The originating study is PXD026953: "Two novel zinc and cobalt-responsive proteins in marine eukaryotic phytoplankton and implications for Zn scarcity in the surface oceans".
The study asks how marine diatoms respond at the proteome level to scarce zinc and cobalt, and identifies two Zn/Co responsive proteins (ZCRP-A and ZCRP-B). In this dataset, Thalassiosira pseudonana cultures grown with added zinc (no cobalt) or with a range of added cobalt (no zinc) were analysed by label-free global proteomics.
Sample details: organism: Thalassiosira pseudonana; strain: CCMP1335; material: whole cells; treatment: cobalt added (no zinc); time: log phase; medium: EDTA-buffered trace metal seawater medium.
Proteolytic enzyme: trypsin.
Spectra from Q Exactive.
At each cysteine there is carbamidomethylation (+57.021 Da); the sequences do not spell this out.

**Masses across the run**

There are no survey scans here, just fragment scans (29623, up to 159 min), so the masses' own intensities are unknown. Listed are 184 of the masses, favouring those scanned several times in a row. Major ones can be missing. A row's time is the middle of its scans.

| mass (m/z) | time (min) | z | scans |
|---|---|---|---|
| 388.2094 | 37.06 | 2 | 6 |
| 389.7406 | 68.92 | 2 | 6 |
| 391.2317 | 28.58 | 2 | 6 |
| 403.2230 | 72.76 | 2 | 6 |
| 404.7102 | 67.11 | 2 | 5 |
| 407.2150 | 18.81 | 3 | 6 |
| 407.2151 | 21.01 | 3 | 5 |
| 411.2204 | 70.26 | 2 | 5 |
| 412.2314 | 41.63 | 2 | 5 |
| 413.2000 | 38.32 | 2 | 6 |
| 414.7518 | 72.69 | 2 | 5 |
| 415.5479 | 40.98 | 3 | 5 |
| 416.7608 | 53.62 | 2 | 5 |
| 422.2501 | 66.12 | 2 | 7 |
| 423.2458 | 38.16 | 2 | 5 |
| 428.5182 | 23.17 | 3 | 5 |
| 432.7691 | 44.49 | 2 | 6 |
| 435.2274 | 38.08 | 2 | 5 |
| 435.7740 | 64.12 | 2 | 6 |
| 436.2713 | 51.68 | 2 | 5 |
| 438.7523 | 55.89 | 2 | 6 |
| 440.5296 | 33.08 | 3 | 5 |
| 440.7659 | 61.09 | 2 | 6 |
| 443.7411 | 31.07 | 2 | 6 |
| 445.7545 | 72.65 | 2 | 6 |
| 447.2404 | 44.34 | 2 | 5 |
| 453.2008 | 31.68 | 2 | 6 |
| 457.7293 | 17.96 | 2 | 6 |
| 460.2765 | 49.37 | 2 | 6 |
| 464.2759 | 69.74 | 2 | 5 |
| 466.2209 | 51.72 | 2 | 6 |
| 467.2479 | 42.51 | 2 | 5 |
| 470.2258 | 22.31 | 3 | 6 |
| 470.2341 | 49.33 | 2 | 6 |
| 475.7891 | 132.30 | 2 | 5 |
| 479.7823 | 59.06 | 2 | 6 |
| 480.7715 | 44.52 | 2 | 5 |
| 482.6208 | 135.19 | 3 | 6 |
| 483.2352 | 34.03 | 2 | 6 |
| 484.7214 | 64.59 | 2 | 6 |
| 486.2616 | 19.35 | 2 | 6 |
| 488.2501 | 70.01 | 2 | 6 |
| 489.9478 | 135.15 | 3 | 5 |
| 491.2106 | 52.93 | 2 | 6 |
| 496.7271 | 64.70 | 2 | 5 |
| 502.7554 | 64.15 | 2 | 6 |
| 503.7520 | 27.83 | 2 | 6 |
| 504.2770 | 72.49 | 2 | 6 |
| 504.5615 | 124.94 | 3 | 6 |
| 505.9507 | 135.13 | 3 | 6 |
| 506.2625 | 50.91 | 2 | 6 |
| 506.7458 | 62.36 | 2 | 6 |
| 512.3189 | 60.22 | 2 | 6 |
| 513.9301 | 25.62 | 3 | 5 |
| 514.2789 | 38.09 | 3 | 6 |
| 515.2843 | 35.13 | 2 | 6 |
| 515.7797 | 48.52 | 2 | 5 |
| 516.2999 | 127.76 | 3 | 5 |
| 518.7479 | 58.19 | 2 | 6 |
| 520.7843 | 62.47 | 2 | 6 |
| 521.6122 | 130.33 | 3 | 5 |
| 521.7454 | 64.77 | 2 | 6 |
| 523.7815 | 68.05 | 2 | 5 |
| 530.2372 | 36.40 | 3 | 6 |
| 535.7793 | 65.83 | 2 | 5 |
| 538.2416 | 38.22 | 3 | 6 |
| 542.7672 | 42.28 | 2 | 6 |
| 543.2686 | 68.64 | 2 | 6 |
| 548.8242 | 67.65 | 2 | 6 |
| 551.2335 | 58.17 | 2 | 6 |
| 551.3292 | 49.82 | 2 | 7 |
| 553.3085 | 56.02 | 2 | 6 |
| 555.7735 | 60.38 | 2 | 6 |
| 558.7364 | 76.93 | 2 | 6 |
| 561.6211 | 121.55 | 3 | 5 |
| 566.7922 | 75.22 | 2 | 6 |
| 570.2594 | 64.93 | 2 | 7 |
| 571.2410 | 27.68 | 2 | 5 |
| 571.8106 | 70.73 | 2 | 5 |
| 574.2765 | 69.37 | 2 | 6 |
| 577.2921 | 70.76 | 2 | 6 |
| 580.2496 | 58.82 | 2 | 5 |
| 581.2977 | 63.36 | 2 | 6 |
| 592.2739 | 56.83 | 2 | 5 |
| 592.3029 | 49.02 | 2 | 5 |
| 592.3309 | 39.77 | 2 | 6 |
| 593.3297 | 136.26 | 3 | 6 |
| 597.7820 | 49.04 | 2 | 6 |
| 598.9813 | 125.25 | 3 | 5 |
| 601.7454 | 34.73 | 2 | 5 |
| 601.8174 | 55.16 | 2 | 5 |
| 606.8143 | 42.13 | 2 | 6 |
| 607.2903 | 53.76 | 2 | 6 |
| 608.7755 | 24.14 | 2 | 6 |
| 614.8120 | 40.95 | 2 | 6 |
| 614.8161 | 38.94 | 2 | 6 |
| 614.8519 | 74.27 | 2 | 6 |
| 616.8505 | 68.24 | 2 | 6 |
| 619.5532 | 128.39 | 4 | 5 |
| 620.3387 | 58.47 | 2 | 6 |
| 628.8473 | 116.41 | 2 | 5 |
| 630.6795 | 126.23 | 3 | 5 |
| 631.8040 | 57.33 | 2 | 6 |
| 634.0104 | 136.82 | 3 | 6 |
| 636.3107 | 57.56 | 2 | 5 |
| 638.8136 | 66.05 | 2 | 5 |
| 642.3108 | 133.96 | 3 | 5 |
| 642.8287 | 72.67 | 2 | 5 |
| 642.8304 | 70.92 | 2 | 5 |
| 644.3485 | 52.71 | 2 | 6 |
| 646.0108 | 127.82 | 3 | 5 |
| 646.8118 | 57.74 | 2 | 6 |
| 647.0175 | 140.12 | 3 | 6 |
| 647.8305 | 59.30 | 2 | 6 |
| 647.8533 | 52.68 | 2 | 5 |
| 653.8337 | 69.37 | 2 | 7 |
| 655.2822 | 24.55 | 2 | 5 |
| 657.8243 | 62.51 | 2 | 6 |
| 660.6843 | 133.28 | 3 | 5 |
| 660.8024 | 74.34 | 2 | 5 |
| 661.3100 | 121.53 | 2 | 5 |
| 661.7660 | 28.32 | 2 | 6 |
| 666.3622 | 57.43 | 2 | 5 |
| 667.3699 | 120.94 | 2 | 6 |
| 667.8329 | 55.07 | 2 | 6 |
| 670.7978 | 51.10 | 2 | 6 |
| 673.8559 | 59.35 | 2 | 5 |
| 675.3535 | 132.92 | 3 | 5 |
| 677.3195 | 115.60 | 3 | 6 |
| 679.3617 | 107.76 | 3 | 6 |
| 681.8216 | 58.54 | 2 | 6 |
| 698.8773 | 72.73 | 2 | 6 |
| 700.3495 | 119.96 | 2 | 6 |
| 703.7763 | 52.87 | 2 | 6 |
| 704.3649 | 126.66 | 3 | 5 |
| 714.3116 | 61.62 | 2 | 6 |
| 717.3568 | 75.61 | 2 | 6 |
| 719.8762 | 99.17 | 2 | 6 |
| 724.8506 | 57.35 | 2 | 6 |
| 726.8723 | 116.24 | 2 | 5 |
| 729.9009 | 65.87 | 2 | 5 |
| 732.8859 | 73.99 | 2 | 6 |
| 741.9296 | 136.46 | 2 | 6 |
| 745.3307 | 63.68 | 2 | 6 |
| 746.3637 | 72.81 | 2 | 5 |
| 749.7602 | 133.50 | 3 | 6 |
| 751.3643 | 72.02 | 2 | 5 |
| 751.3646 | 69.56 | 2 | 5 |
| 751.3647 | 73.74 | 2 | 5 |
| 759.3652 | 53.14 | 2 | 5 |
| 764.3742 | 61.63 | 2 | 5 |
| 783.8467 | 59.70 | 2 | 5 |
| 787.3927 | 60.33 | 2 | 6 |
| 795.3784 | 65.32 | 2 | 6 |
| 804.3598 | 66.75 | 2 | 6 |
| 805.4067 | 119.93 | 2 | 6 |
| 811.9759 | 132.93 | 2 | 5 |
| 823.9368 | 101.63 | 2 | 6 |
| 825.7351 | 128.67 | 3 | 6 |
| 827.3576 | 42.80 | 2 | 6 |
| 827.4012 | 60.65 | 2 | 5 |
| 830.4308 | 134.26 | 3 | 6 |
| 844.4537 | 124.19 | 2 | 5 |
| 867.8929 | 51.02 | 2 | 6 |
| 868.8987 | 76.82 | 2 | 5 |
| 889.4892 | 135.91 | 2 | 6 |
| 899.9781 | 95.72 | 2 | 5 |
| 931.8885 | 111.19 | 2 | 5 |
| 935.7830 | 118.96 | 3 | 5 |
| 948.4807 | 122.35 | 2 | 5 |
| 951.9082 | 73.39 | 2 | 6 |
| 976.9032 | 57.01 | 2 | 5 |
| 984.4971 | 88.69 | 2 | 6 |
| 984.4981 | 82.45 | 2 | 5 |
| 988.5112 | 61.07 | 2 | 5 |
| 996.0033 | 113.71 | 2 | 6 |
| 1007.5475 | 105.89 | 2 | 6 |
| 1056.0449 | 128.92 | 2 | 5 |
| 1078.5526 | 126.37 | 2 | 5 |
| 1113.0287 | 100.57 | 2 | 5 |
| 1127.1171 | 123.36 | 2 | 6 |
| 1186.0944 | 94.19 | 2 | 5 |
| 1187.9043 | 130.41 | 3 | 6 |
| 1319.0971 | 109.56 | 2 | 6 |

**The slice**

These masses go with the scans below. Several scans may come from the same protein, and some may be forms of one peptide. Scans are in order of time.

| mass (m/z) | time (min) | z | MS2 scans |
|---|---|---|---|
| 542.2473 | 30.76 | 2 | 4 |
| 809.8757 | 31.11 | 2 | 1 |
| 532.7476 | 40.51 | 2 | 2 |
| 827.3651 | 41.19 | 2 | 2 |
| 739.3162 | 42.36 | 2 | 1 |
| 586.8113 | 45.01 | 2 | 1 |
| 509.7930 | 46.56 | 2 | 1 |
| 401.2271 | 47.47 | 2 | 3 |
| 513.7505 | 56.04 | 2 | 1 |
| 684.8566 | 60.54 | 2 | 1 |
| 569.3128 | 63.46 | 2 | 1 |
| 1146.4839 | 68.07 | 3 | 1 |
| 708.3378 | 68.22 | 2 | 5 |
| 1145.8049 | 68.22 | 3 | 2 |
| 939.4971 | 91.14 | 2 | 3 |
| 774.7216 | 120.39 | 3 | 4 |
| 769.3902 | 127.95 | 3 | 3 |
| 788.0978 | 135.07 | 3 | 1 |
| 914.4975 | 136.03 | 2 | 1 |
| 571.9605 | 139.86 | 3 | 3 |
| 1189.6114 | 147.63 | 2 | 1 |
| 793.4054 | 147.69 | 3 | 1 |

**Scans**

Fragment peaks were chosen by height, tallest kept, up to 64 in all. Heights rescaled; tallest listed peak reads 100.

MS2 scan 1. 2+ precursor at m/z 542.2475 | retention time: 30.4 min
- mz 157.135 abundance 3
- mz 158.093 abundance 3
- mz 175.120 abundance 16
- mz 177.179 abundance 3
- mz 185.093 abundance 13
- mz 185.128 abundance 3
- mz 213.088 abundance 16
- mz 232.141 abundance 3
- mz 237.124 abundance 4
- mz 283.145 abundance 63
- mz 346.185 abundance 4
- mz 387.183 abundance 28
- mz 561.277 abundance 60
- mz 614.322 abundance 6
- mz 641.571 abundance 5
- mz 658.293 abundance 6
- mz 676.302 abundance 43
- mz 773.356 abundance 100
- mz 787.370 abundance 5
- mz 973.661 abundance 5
Labelled peaks: y1+ at 175.120; y2+ at 232.141; y3+ at 346.185; y5+ at 561.277; y6+ at 676.302; y7+ at 773.356; y7++ at 387.183; y1-NH3+ at 158.093; y6-H2O+ at 658.293; a2+ at 283.145; PD-CO internal at 185.093; PD internal at 213.088
Call: FYPDSQNGR
ID confidence: 99%
From: Uncharacterized protein (THAPSDRAFT_24564, B8CAS8, Thalassiosira pseudonana)

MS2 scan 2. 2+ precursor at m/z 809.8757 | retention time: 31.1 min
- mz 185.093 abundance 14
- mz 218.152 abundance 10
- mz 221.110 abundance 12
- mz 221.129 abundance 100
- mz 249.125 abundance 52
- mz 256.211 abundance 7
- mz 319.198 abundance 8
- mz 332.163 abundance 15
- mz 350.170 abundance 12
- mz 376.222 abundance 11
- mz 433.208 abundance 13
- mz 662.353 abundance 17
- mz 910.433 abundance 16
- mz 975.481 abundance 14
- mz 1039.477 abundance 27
Labelled peaks: y2+ at 218.152; y3+ at 319.198; y4+ at 376.222; y7+ at 662.353; y9+ at 910.433; y10+ at 1039.477; b2+ at 249.125; b3+ at 350.170; y10-CH4SO+ at 975.481; b3-H2O+ at 332.163; b4-H2O+ at 433.208; a2+ at 221.129
Call: TFTTQETM[Oxidation]TNAGTAK via the M+1 peak
ID confidence: 99%
From: Glucose-6-phosphate isomerase (GPI1, B8LDA5, Thalassiosira pseudonana)

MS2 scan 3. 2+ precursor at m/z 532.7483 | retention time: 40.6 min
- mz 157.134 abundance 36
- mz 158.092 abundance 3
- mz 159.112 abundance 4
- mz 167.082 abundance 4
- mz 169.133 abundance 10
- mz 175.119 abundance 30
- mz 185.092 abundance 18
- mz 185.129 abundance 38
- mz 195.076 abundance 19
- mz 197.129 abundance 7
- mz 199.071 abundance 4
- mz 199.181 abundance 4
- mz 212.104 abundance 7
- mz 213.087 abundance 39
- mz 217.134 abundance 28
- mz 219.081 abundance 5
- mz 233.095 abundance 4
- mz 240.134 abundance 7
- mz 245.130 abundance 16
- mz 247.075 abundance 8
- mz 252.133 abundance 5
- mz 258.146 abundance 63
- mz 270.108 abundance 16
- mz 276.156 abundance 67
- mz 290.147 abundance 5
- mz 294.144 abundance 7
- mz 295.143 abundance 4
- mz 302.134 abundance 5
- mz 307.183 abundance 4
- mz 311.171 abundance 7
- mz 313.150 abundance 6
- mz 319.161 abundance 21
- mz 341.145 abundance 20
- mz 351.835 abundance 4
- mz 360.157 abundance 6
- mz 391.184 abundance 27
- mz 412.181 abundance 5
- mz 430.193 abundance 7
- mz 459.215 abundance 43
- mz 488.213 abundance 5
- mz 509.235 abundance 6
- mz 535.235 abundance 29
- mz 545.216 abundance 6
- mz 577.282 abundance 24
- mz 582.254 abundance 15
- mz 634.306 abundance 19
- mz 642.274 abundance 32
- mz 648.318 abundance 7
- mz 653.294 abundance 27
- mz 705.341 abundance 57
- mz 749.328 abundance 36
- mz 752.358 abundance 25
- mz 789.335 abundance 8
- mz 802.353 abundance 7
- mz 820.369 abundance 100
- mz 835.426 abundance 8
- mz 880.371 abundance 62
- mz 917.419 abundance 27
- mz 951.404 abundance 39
Labelled peaks: y2+ at 276.156; y3+ at 391.184; y5+ at 577.282; y6+ at 648.318; y7+ at 705.341; y8+ at 820.369; y9+ at 917.419; y9++ at 459.215; b2+ at 245.130; b3+ at 360.157; b5+ at 488.213; b8+ at 789.335; y2-H2O+ at 258.146; y8-H2O+ at 802.353; a2+ at 217.134; PD-CO internal at 185.092; PD internal at 213.087; PDG internal at 270.108; SVD internal at 302.134; PDGA internal at 341.145
Call: FPDGASVDEK
ID confidence: 99%
From: Phospholipid scramblase (THAPSDRAFT_4270, B8C1E3, Thalassiosira pseudonana)

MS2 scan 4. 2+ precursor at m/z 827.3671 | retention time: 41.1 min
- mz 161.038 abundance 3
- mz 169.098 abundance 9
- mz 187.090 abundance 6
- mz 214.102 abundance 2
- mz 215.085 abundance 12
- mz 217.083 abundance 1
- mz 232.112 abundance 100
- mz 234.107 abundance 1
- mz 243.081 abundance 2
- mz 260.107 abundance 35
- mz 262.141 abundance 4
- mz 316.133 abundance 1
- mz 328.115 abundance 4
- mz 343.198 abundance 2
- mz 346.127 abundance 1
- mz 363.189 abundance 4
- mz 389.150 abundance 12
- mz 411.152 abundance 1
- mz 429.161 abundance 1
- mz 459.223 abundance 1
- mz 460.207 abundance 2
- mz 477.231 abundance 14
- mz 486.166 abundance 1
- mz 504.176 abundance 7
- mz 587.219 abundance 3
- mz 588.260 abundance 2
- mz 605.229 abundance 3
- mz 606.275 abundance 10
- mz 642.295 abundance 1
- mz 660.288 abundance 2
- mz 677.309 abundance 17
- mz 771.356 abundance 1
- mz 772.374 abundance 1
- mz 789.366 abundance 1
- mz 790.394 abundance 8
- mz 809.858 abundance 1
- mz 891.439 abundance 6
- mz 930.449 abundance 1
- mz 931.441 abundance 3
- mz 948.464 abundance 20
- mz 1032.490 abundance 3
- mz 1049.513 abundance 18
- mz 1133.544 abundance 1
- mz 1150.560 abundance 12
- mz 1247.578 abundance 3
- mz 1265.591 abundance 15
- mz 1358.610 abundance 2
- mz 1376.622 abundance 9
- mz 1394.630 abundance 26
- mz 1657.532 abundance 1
Labelled peaks: y2+ at 262.141; y3+ at 363.189; y4+ at 477.231; y5+ at 606.275; y6+ at 677.309; y7+ at 790.394; y8+ at 891.439; y9+ at 948.464; y10+ at 1049.513; y11+ at 1150.560; y12+ at 1265.591; y13+ at 1394.630; b2+ at 260.107; b3+ at 389.150; b4+ at 504.176; b5+ at 605.229; y4-H2O+ at 459.223; y4-NH3+ at 460.207; y5-H2O+ at 588.260; y6-NH3+ at 660.288; y9-H2O+ at 930.449; y9-NH3+ at 931.441; y10-NH3+ at 1032.490; y11-NH3+ at 1133.544; y12-H2O+ at 1247.578; y13-H2O+ at 1376.622; b4-H2O+ at 486.166; b5-H2O+ at 587.219; a2+ at 232.112; DT internal at 217.083; EDT-H2O internal at 328.115; GTLA internal at 343.198; EDT internal at 346.127
Call: CVEDTTGTLAENTDK
ID confidence: 99%
From: Uncharacterized protein (THAPSDRAFT_24564, B8CAS8, Thalassiosira pseudonana)

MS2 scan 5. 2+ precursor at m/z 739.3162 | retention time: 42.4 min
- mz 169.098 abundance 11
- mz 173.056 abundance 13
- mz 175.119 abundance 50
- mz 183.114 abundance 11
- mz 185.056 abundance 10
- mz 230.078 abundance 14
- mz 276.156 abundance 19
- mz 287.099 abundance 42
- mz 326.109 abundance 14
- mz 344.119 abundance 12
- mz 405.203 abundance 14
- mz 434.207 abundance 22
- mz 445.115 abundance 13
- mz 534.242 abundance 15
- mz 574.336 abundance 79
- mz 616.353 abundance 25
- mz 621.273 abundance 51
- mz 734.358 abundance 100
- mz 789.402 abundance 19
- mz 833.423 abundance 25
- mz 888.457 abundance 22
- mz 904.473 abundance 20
Labelled peaks: y2+ at 276.156; y3+ at 405.203; y4+ at 534.242; y5+ at 621.273; y6+ at 734.358; y7+ at 833.423; b2+ at 173.056; b3+ at 230.078; b4+ at 287.099; b5+ at 344.119; b5-H2O+ at 326.109
Call: DGGGGDDAVLSEEEK
ID confidence: 99%
From: Elongation factor Ts 2, mitochondrial (THAPSDRAFT_9318, B8CAZ5, Thalassiosira pseudonana)

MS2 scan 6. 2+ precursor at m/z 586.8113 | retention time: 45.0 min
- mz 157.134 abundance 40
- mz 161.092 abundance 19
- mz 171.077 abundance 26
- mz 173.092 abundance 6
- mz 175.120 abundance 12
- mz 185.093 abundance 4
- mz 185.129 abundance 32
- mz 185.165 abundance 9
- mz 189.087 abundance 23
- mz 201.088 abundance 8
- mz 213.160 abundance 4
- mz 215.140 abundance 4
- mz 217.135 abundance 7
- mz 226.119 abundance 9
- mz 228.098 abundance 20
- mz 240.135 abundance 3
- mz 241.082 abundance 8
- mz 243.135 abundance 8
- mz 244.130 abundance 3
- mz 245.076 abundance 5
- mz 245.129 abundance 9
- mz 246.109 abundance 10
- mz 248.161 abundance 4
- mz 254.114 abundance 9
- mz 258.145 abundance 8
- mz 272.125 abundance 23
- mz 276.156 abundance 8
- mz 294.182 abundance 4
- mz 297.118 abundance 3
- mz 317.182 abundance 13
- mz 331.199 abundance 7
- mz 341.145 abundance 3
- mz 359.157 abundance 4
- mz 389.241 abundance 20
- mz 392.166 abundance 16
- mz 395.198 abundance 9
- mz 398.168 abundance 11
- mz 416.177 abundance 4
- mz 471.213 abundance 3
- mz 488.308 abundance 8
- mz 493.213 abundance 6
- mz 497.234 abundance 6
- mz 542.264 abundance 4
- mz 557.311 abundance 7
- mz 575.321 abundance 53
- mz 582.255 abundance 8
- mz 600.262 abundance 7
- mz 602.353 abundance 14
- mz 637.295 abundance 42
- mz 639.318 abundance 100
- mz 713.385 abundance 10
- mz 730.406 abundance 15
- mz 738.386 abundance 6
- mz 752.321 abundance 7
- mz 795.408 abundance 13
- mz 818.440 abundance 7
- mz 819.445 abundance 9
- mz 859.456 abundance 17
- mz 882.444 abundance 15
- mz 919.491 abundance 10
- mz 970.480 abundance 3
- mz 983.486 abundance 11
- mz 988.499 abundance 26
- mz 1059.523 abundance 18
Labelled peaks: y2+ at 276.156; y3+ at 389.241; y4+ at 488.308; y5+ at 602.353; y6+ at 730.406; y7+ at 859.456; y8+ at 988.499; b2+ at 185.129; y2-H2O+ at 258.145; y6-NH3+ at 713.385; y8-H2O+ at 970.480; a2+ at 157.134
Call: LAEEQNVLEK
ID confidence: 99%
From: Glucose-6-phosphate isomerase (GPI1, B8LDA5, Thalassiosira pseudonana)
Looks chimeric with: STTSGVPFM[Oxidation]TK [z=2] - b2+ at 189.087; y2+ at 248.161; y3+ at 395.198; y4+ at 542.264; y5+ at 639.318; y6+ at 738.386; y7+ at 795.408; y8+ at 882.444; y9+ at 983.486

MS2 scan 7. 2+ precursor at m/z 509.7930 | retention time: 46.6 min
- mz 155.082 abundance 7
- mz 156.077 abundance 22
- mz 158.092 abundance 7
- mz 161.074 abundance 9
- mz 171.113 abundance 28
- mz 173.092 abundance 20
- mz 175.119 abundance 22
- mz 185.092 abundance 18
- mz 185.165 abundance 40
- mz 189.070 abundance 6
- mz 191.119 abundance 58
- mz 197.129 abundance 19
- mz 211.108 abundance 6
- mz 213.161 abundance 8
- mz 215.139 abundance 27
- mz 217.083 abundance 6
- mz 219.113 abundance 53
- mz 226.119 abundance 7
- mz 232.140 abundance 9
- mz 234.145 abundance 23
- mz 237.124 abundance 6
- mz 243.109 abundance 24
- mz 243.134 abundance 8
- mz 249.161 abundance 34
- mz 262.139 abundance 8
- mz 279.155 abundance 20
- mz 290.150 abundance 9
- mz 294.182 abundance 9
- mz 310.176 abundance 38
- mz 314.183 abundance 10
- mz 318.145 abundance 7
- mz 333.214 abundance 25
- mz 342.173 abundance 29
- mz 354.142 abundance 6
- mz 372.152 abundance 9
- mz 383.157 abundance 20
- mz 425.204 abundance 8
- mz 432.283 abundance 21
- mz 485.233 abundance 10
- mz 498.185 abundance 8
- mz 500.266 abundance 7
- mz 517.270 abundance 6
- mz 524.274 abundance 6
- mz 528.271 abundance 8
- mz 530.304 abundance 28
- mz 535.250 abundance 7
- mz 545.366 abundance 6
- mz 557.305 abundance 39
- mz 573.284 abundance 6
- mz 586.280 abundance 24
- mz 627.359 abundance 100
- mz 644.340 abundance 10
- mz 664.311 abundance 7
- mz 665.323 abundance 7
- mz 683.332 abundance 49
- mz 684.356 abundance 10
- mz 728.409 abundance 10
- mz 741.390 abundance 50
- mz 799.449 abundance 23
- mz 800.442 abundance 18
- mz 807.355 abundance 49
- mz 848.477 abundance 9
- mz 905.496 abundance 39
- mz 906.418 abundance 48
Labelled peaks: y2+ at 234.145; y3+ at 333.214; y4+ at 432.283; y5+ at 545.366; y8+ at 848.477; y9+ at 905.496; b2+ at 171.113
Call: LGSSELVVSK
ID confidence: 90%
From: NADP-dependent oxidoreductase domain-containing protein (THAPSDRAFT_7805, B8C7K3, Thalassiosira pseudonana)

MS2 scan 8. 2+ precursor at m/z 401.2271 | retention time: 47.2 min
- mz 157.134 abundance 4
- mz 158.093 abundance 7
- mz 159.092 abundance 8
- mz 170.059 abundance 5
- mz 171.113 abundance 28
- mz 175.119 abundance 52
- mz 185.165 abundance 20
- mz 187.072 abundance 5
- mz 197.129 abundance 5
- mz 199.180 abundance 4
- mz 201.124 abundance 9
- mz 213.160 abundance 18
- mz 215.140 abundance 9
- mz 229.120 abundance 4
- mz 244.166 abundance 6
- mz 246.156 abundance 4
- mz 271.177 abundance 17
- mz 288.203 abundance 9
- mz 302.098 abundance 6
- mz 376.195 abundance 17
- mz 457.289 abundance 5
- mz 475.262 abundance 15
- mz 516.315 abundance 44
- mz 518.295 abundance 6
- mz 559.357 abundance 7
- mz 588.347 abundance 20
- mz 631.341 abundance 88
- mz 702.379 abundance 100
Labelled peaks: y1+ at 175.119; y2+ at 288.203; y4+ at 516.315; y5+ at 631.341; y6+ at 702.379; b2+ at 171.113; y1-NH3+ at 158.093; y2-NH3+ at 271.177; AD internal at 187.072; DI-CO internal at 201.124; DI internal at 229.120; ADD internal at 302.098
Call: VADDILR
ID confidence: 95%
From: Plastid division protein FtsZ (THAPS_270352, B5YNW2, Thalassiosira pseudonana)

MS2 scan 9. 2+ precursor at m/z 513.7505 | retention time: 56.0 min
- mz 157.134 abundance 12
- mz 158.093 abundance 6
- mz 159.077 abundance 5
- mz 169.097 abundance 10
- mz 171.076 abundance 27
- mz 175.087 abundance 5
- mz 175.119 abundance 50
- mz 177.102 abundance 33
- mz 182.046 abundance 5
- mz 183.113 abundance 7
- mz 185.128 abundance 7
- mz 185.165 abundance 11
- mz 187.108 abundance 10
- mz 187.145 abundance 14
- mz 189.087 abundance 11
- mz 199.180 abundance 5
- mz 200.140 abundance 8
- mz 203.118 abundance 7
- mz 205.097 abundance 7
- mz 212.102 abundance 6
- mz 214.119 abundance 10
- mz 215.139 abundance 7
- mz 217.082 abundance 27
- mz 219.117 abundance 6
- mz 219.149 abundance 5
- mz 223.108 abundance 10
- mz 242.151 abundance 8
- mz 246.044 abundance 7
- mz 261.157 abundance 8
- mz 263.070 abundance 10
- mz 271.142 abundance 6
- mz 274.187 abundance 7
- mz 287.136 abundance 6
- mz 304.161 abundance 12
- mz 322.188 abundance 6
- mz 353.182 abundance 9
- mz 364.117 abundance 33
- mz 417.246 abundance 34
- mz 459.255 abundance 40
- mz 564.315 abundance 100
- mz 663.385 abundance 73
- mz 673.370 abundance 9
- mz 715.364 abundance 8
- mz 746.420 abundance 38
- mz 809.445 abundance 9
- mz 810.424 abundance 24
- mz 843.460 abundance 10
Labelled peaks: y1+ at 175.119; y2+ at 304.161; y3+ at 417.246; y4+ at 564.315; y5+ at 663.385; y6+ at 810.424; b2+ at 217.082; b3+ at 364.117; y1-NH3+ at 158.093; y2-NH3+ at 287.136; y6-CH4SO+ at 746.420; a2+ at 189.087; DM[Oxidation] internal at 263.070
Call: TDM[Oxidation]VFLER
ID confidence: 99%
From: Uncharacterized protein (THAPSDRAFT_12171, B8CGN6, Thalassiosira pseudonana)

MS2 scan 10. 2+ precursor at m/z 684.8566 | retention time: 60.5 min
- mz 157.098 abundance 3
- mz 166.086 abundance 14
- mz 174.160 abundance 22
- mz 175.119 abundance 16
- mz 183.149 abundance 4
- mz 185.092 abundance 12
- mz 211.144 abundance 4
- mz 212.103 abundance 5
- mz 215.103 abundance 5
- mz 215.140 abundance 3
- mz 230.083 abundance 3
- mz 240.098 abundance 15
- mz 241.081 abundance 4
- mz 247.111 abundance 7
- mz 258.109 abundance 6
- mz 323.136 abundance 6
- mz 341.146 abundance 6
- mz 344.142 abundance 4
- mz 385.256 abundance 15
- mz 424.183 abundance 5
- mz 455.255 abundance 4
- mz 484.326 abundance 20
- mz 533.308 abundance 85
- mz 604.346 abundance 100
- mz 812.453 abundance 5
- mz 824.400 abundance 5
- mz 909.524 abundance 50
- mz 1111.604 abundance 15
Labelled peaks: y1+ at 175.119; y3+ at 385.256; y4+ at 484.326; y7+ at 812.453; y8+ at 909.524; y8++ at 455.255; y10+ at 1111.604; b2+ at 258.109; b2-H2O+ at 240.098; b2-NH3+ at 241.081; b3-H2O+ at 341.146
Call: EQTTPNVDVPLR
ID confidence: 99%
From: J domain-containing protein (THAPSDRAFT_268157, B8BTB9, Thalassiosira pseudonana)

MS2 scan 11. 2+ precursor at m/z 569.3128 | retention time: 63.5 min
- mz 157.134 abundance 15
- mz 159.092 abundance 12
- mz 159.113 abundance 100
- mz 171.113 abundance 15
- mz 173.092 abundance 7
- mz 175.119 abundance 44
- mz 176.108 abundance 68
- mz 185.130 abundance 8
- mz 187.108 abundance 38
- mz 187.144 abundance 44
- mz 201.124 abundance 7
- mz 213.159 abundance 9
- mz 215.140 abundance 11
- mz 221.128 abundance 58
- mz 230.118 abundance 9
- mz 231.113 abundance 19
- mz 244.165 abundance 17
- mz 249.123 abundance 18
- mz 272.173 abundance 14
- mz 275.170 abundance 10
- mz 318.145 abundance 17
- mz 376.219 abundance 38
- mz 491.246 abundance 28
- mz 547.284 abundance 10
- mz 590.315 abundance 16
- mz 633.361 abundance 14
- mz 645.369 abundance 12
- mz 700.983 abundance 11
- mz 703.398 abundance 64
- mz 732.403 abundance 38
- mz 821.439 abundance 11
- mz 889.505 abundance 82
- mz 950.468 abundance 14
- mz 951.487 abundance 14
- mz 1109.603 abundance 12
Labelled peaks: y3+ at 275.170; y4+ at 376.219; y5+ at 491.246; y6+ at 590.315; y7+ at 703.398; y9+ at 889.505; b2+ at 249.123; y2-NH3+ at 201.124; b2-H2O+ at 231.113; b3-H2O+ at 318.145; a2+ at 221.128
Call: FTSVLVDTGAK
ID confidence: 99%
From: Uncharacterized protein (THAPSDRAFT_12171, B8CGN6, Thalassiosira pseudonana)

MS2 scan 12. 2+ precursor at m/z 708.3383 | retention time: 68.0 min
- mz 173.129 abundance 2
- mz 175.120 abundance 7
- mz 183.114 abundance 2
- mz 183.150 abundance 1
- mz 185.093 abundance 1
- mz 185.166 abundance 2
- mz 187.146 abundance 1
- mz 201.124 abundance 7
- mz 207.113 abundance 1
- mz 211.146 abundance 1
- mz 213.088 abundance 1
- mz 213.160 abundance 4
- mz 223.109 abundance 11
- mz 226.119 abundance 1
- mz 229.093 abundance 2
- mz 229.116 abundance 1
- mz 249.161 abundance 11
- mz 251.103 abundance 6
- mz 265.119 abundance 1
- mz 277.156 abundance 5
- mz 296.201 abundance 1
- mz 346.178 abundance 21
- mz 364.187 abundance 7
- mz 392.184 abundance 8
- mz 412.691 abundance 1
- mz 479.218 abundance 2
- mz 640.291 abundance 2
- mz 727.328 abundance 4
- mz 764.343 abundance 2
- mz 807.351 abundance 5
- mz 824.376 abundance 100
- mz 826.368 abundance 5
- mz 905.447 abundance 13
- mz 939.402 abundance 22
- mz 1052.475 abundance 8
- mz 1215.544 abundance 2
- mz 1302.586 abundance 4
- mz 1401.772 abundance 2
Labelled peaks: y1+ at 175.120; y5+ at 640.291; y6+ at 727.328; y7+ at 824.376; y7++ at 412.691; y8+ at 939.402; y10+ at 1215.544; y11+ at 1302.586; b2+ at 201.124; b3+ at 364.187; y7-NH3+ at 807.351; b2-H2O+ at 183.114; b3-H2O+ at 346.178; a2+ at 173.129; PS internal at 185.093; DP internal at 213.088; SY-CO internal at 223.109; YL-CO internal at 249.161; SY internal at 251.103; YL internal at 277.156; YLD internal at 392.184; SYLD internal at 479.218
Call: LSYLDPSYCAAR
ID confidence: 99%
From: Uncharacterized protein (THAPSDRAFT_24564, B8CAS8, Thalassiosira pseudonana)

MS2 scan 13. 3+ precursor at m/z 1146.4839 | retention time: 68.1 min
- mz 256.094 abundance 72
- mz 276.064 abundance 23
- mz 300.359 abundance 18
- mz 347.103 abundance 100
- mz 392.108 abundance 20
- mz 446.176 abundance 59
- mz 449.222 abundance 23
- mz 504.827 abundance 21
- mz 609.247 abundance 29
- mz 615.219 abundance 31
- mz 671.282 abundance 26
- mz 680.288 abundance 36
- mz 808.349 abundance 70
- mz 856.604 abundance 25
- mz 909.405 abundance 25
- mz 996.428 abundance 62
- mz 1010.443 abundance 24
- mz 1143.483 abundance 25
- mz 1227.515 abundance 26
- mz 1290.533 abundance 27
Labelled peaks: y4+ at 449.222; y5+ at 609.247; y6+ at 680.288; y8+ at 808.349; y9+ at 909.405; y10+ at 996.428; y11+ at 1143.483; y12+ at 1290.533; b2+ at 276.064; b3+ at 347.103; b4+ at 446.176; b7-H2O+ at 671.282; b10-H2O+ at 1010.443; ACC internal at 392.108
Call: DCAVATANPQCGGNPSDLSTQM[Oxidation]FSTGAACCAAK via the M+3 peak
ID confidence: 80%
Next best: another sequence or form, 20%
From: a variant or close relative of Uncharacterized protein (THAPSDRAFT_24564, B8CAS8, Thalassiosira pseudonana), if the peptide is right

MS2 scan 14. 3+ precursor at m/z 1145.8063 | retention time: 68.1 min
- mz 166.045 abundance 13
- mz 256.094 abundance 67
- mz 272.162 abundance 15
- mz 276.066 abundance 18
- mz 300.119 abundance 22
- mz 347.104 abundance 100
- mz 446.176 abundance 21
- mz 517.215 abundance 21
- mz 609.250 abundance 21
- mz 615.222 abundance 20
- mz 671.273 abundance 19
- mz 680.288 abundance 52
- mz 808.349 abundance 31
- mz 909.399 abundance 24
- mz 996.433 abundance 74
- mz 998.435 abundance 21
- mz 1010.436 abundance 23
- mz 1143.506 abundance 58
Labelled peaks: y5+ at 609.250; y6+ at 680.288; y8+ at 808.349; y9+ at 909.399; y10+ at 996.433; y11+ at 1143.506; b2+ at 276.066; b3+ at 347.104; b4+ at 446.176; b5+ at 517.215; y3-NH3+ at 272.162; b7-H2O+ at 671.273; PSD internal at 300.119; PECGGN internal at 615.222
Call: DCAVATANPECGGNPSDLSTQM[Oxidation]FSTGAACCAAK
ID confidence: 90%
From: Uncharacterized protein (THAPSDRAFT_24564, B8CAS8, Thalassiosira pseudonana)

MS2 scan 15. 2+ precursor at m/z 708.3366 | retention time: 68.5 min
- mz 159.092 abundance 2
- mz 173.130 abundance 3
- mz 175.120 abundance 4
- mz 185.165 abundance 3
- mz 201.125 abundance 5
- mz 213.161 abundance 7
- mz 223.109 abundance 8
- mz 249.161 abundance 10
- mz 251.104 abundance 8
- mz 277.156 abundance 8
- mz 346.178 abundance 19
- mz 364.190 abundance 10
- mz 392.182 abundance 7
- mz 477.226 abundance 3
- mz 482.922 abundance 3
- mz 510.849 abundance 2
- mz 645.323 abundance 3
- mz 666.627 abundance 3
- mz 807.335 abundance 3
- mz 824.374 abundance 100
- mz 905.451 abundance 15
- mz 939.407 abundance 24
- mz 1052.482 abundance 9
The same precursor as scan 12. Recurring here: that scan's b2+, b3+, y1+, y7+ and y8+.
Labelled peaks: y1+ at 175.120; y4+ at 477.226; y7+ at 824.374; y8+ at 939.407; y9+ at 1052.482; b2+ at 201.125; b3+ at 364.190; b3-H2O+ at 346.178; a2+ at 173.130; SY-CO internal at 223.109; YL-CO internal at 249.161; SY internal at 251.104; YL internal at 277.156; YLD internal at 392.182
Call: LSYLDPSYCAAR
ID confidence: 99%
From: Uncharacterized protein (THAPSDRAFT_24564, B8CAS8, Thalassiosira pseudonana)

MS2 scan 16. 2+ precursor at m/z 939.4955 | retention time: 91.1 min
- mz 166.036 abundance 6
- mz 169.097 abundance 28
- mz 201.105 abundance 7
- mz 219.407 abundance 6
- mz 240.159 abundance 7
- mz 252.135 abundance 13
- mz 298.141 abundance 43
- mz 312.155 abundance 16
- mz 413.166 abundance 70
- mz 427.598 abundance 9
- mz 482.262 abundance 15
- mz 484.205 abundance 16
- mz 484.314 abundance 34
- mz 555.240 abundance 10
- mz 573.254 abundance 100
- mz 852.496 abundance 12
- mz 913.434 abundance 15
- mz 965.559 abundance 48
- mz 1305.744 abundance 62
Labelled peaks: no ion series assigned
Call: no confident match

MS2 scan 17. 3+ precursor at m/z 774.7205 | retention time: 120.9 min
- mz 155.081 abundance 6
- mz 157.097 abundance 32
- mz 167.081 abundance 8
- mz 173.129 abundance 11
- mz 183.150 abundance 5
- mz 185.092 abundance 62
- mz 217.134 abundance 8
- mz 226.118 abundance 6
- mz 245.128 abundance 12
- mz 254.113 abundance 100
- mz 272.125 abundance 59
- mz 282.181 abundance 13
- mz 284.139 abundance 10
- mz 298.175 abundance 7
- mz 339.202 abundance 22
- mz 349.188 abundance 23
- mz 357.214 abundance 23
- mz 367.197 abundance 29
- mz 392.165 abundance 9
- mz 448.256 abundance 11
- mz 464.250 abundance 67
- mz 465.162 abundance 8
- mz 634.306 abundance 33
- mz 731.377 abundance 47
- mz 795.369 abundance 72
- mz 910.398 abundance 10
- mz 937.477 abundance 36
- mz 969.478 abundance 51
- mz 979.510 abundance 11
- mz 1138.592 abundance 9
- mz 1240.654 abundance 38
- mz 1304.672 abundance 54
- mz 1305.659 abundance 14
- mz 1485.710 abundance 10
Labelled peaks: y3+ at 367.197; y4+ at 464.250; y7+ at 795.369; y8+ at 910.398; y17++ at 969.478; b2+ at 185.092; b3+ at 272.125; y3-H2O+ at 349.188; y7-CH4SO+ at 731.377; y12-CH4SO+ at 1240.654; y17-CH4SO++ at 937.477; b2-H2O+ at 167.081; b3-H2O+ at 254.113; a2+ at 157.097; PG internal at 155.081; PF-CO internal at 217.134; PF internal at 245.128; PAL internal at 282.181; PSL internal at 298.175; PFM[Oxidation] internal at 392.165; PFM[Oxidation]NK internal at 634.306
Call: SPSLPFM[Oxidation]NKPALLDPSM[Oxidation]PGYK
ID confidence: 90%
From: Fucoxanthin chl a/c light-harvesting protein (Lhcr7, B8BYV4, Thalassiosira pseudonana)

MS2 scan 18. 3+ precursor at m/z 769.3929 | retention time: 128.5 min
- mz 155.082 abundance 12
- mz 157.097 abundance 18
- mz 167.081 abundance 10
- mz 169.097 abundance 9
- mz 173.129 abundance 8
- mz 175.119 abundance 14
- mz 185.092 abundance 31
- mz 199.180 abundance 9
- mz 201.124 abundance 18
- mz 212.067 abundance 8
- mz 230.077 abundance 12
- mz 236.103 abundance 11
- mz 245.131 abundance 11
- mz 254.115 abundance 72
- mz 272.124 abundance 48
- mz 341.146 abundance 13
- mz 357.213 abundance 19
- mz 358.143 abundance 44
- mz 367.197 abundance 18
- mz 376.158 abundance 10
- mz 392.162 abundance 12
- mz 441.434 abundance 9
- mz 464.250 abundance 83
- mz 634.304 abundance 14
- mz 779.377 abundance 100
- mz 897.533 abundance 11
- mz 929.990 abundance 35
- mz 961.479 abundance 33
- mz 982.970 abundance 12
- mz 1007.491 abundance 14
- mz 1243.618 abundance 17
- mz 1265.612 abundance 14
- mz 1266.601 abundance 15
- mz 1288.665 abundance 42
Relative to scan 17, this peptide measures about 15.98 Da lighter. Recurring here: that scan's b2+, b3+, y3+ and y4+. Moved by the same mass, divided by the ion's charge: scan 17's y7+ to 779.377, y17++ to 961.479.
Labelled peaks: y3+ at 367.197; y4+ at 464.250; y7+ at 779.377; y9+ at 1007.491; y12+ at 1288.665; y17++ at 961.479; b2+ at 185.092; b3+ at 272.124; b2-H2O+ at 167.081; b3-H2O+ at 254.115; a2+ at 157.097; PG internal at 155.082; PA internal at 169.097; SL-CO internal at 173.129; SL internal at 201.124; PF internal at 245.131; PFM[Oxidation] internal at 392.162; PFM[Oxidation]NK internal at 634.304
Call: SPSLPFM[Oxidation]NKPALLDPSMPGYK
ID confidence: 90%
From: Fucoxanthin chl a/c light-harvesting protein (Lhcr7, B8BYV4, Thalassiosira pseudonana)

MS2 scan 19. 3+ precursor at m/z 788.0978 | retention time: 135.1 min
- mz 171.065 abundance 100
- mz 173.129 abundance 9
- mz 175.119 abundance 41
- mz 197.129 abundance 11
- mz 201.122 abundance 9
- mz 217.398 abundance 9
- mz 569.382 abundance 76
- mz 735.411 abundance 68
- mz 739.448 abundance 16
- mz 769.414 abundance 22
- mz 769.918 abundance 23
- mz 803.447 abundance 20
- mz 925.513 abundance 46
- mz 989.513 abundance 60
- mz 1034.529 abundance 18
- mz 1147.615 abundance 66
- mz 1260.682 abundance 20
Labelled peaks: y1+ at 175.119; y5+ at 569.382; y7+ at 803.447; y9+ at 989.513; b7+ at 735.411; b10+ at 1034.529; b11+ at 1147.615; y7-CH4SO+ at 739.448; y9-CH4SO+ at 925.513; VP internal at 197.129
Call: GITNLHVPSDIIIDASM[Oxidation]PVVVR
ID confidence: 90%
From: Isocitrate dehydrogenase (NADP(+)) (IDH1, B8BR03, Thalassiosira pseudonana)

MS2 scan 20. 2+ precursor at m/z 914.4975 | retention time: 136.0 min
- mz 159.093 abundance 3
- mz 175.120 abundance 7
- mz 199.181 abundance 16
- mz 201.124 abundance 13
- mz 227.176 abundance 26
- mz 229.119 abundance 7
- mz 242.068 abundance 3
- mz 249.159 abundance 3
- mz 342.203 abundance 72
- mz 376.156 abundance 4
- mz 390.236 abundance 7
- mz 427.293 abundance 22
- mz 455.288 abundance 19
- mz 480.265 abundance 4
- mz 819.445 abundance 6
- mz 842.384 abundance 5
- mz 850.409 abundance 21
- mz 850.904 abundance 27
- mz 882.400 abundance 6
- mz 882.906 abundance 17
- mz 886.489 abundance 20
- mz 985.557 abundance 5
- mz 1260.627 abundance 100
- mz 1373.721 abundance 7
Labelled peaks: y1+ at 175.120; y4+ at 480.265; y7+ at 819.445; y11+ at 1260.627; y12+ at 1373.721; b2+ at 227.176; b3+ at 342.203; b4+ at 455.288; a2+ at 199.181; a4+ at 427.293; LD-CO internal at 201.124; LD internal at 229.119
Call: LLDIIPENTPLEASFR
ID confidence: 90%
From: Plastid division protein FtsZ (THAPS_270352, B5YNW2, Thalassiosira pseudonana)

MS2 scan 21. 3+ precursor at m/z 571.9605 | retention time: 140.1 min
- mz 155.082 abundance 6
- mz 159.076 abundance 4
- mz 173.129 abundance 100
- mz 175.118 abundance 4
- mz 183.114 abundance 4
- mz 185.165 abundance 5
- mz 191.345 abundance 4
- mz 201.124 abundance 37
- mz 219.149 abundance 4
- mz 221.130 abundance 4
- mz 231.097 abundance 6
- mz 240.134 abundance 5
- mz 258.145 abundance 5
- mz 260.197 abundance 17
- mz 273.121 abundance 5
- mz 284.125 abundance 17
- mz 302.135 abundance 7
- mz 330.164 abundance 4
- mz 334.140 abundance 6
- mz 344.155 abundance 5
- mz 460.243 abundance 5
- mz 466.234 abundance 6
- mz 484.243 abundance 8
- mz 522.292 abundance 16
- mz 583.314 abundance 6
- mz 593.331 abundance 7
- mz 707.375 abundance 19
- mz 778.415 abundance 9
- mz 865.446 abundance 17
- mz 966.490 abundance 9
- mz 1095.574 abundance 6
Labelled peaks: y2+ at 260.197; y4+ at 522.292; y5+ at 593.331; y6+ at 707.375; y7+ at 778.415; y8+ at 865.446; y9+ at 966.490; b2+ at 201.124; b2-H2O+ at 183.114; b5-H2O+ at 484.243; b6-H2O+ at 583.314; a2+ at 173.129; SA internal at 159.076; TE internal at 231.097; SAN internal at 273.121; ATE-H2O internal at 284.125; ATE internal at 302.135; TEV internal at 330.164; AFD internal at 334.140; SANA internal at 344.155
Call: SLATEVFTSANAFDIK
ID confidence: 99%
From: Phospholipid scramblase (THAPSDRAFT_4270, B8C1E3, Thalassiosira pseudonana)

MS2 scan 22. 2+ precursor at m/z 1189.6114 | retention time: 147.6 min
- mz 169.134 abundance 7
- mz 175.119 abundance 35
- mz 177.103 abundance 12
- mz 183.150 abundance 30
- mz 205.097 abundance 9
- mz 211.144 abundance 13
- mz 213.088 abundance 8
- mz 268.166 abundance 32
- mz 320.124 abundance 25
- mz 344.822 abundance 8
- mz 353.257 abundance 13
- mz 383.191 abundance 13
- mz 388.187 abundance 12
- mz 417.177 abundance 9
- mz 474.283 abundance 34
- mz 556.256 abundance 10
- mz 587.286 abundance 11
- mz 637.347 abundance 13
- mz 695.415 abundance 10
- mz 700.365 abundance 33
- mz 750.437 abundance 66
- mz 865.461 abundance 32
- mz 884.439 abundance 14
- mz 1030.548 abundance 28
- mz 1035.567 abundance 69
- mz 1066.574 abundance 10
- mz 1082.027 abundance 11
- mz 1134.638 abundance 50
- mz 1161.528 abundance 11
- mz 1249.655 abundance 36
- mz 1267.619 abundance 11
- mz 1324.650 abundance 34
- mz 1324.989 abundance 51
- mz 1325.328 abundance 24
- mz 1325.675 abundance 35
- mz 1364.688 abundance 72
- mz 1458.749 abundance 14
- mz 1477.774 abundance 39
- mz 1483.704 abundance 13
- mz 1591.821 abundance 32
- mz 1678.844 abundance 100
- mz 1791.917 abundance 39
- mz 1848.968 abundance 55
Labelled peaks: y1+ at 175.119; y3+ at 474.283; y4+ at 637.347; y5+ at 750.437; y6+ at 865.461; y8+ at 1035.567; y9+ at 1134.638; y10+ at 1249.655; y11+ at 1364.688; y12+ at 1477.774; y13+ at 1591.821; y14+ at 1678.844; y15+ at 1791.917; y16+ at 1848.968; b2+ at 205.097; b3+ at 320.124; b4+ at 417.177; b6+ at 587.286; b7+ at 700.365; a2+ at 177.103; PL-CO internal at 183.150; PL internal at 211.144; DP internal at 213.088; PLG internal at 268.166; DPLG internal at 383.191
Call: GFDPLGLSNIDDVGIDLYWLR
ID confidence: 99%
From: Fucoxanthin chl a/c light-harvesting protein (Lhcr7, B8BYV4, Thalassiosira pseudonana)

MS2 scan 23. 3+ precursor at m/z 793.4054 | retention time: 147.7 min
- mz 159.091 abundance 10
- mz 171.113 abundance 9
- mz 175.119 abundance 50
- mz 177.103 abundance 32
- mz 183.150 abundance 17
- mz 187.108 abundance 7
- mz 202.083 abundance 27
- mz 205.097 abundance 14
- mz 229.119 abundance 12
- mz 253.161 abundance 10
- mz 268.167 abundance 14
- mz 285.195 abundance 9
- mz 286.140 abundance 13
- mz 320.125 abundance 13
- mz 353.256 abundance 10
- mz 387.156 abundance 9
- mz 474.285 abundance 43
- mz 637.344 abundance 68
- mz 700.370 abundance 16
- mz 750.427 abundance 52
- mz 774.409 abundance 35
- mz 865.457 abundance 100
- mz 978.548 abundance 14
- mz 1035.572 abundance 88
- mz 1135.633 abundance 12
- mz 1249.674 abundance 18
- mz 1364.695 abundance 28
The same neutral mass as scan 22, at another charge and at about the same time. Recurring here: that scan's y1+, y3+, y4+, y5+, y6+, y8+, y10+ and y11+.
Labelled peaks: y1+ at 175.119; y3+ at 474.285; y4+ at 637.344; y5+ at 750.427; y6+ at 865.457; y7+ at 978.548; y8+ at 1035.572; y10+ at 1249.674; y11+ at 1364.695; b2+ at 205.097; b3+ at 320.125; b7+ at 700.370; a2+ at 177.103; LG internal at 171.113; SN internal at 202.083; ID internal at 229.119; PLG internal at 268.167; GID internal at 286.140; imm. W at 159.091
Call: GFDPLGLSNIDDVGIDLYWLR
ID confidence: 99%
From: Fucoxanthin chl a/c light-harvesting protein (Lhcr7, B8BYV4, Thalassiosira pseudonana)

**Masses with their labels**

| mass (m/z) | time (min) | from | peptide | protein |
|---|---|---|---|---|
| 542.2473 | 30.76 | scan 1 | FYPDSQNGR | Uncharacterized protein (B8CAS8) |
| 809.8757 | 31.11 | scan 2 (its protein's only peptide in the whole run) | TFTTQETM[Oxidation]TNAGTAK via the M+1 peak | GPI1 (rests on one peptide) |
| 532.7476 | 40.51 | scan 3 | FPDGASVDEK | Phospholipid scramblase (B8C1E3) |
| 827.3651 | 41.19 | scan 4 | CVEDTTGTLAENTDK | Uncharacterized protein (B8CAS8) |
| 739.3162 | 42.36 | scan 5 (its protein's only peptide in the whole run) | DGGGGDDAVLSEEEK | THAPSDRAFT_9318 (rests on one peptide) |
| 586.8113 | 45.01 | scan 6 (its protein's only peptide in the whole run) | LAEEQNVLEK | GPI1 (rests on one peptide) |
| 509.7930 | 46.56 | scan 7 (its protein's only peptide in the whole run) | LGSSELVVSK | NADP-dependent oxidoreductase domain-containing protein (B8C7K3) (rests on one peptide) |
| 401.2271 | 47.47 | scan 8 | VADDILR | Plastid division protein FtsZ (B5YNW2) |
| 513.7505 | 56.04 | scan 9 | TDM[Oxidation]VFLER | Uncharacterized protein (B8CGN6) |
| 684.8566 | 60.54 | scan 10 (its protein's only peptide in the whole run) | EQTTPNVDVPLR | J domain-containing protein (B8BTB9) (rests on one peptide) |
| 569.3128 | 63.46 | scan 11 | FTSVLVDTGAK | Uncharacterized protein (B8CGN6) |
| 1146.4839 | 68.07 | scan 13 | DCAVATANPQCGGNPSDLSTQM[Oxidation]FSTGAACCAAK via the M+3 peak (uncertain) | a variant or close relative of Uncharacterized protein (B8CAS8), if the peptide is right |
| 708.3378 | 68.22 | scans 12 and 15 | LSYLDPSYCAAR | Uncharacterized protein (B8CAS8) |
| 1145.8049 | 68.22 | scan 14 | DCAVATANPECGGNPSDLSTQM[Oxidation]FSTGAACCAAK | Uncharacterized protein (B8CAS8) |
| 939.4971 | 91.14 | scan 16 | unlabelled | - |
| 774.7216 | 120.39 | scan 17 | SPSLPFM[Oxidation]NKPALLDPSM[Oxidation]PGYK | Lhcr7 |
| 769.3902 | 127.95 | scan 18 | SPSLPFM[Oxidation]NKPALLDPSMPGYK | Lhcr7 |
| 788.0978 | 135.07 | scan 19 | GITNLHVPSDIIIDASM[Oxidation]PVVVR | IDH1 |
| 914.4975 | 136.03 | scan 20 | LLDIIPENTPLEASFR | Plastid division protein FtsZ (B5YNW2) |
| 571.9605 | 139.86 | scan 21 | SLATEVFTSANAFDIK | Phospholipid scramblase (B8C1E3) |
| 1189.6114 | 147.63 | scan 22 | GFDPLGLSNIDDVGIDLYWLR | Lhcr7 |
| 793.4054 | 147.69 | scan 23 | GFDPLGLSNIDDVGIDLYWLR | Lhcr7 |

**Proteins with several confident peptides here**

- Scans 1, 4, 12, 14 and 15: 4 peptides of Uncharacterized protein (THAPSDRAFT_24564, B8CAS8, Thalassiosira pseudonana). These scans cover residues 87-98, 109-132 and 458-490 of its 572 residues. Scan 13 may belong here too.
- Scans 2 and 6: 2 peptides of Glucose-6-phosphate isomerase (GPI1, B8LDA5, Thalassiosira pseudonana). These scans cover residues 66-75 and 207-221 of its 555 residues.
- Scans 3 and 21: 2 peptides of Phospholipid scramblase (THAPSDRAFT_4270, B8C1E3, Thalassiosira pseudonana). These scans cover residues 125-150 of its 170 residues.
- Scans 8 and 20: 2 peptides of Plastid division protein FtsZ (THAPS_270352, B5YNW2, Thalassiosira pseudonana). These scans cover residues 288-310 of its 455 residues.
- Scans 9 and 11: 2 peptides of Uncharacterized protein (THAPSDRAFT_12171, B8CGN6, Thalassiosira pseudonana). These scans cover residues 21-31 and 36-43 of its 136 residues.
- Scans 17, 18, 22 and 23: 2 peptides of Fucoxanthin chl a/c light-harvesting protein (Lhcr7, B8BYV4, Thalassiosira pseudonana). These scans cover residues 35-76 of its 214 residues.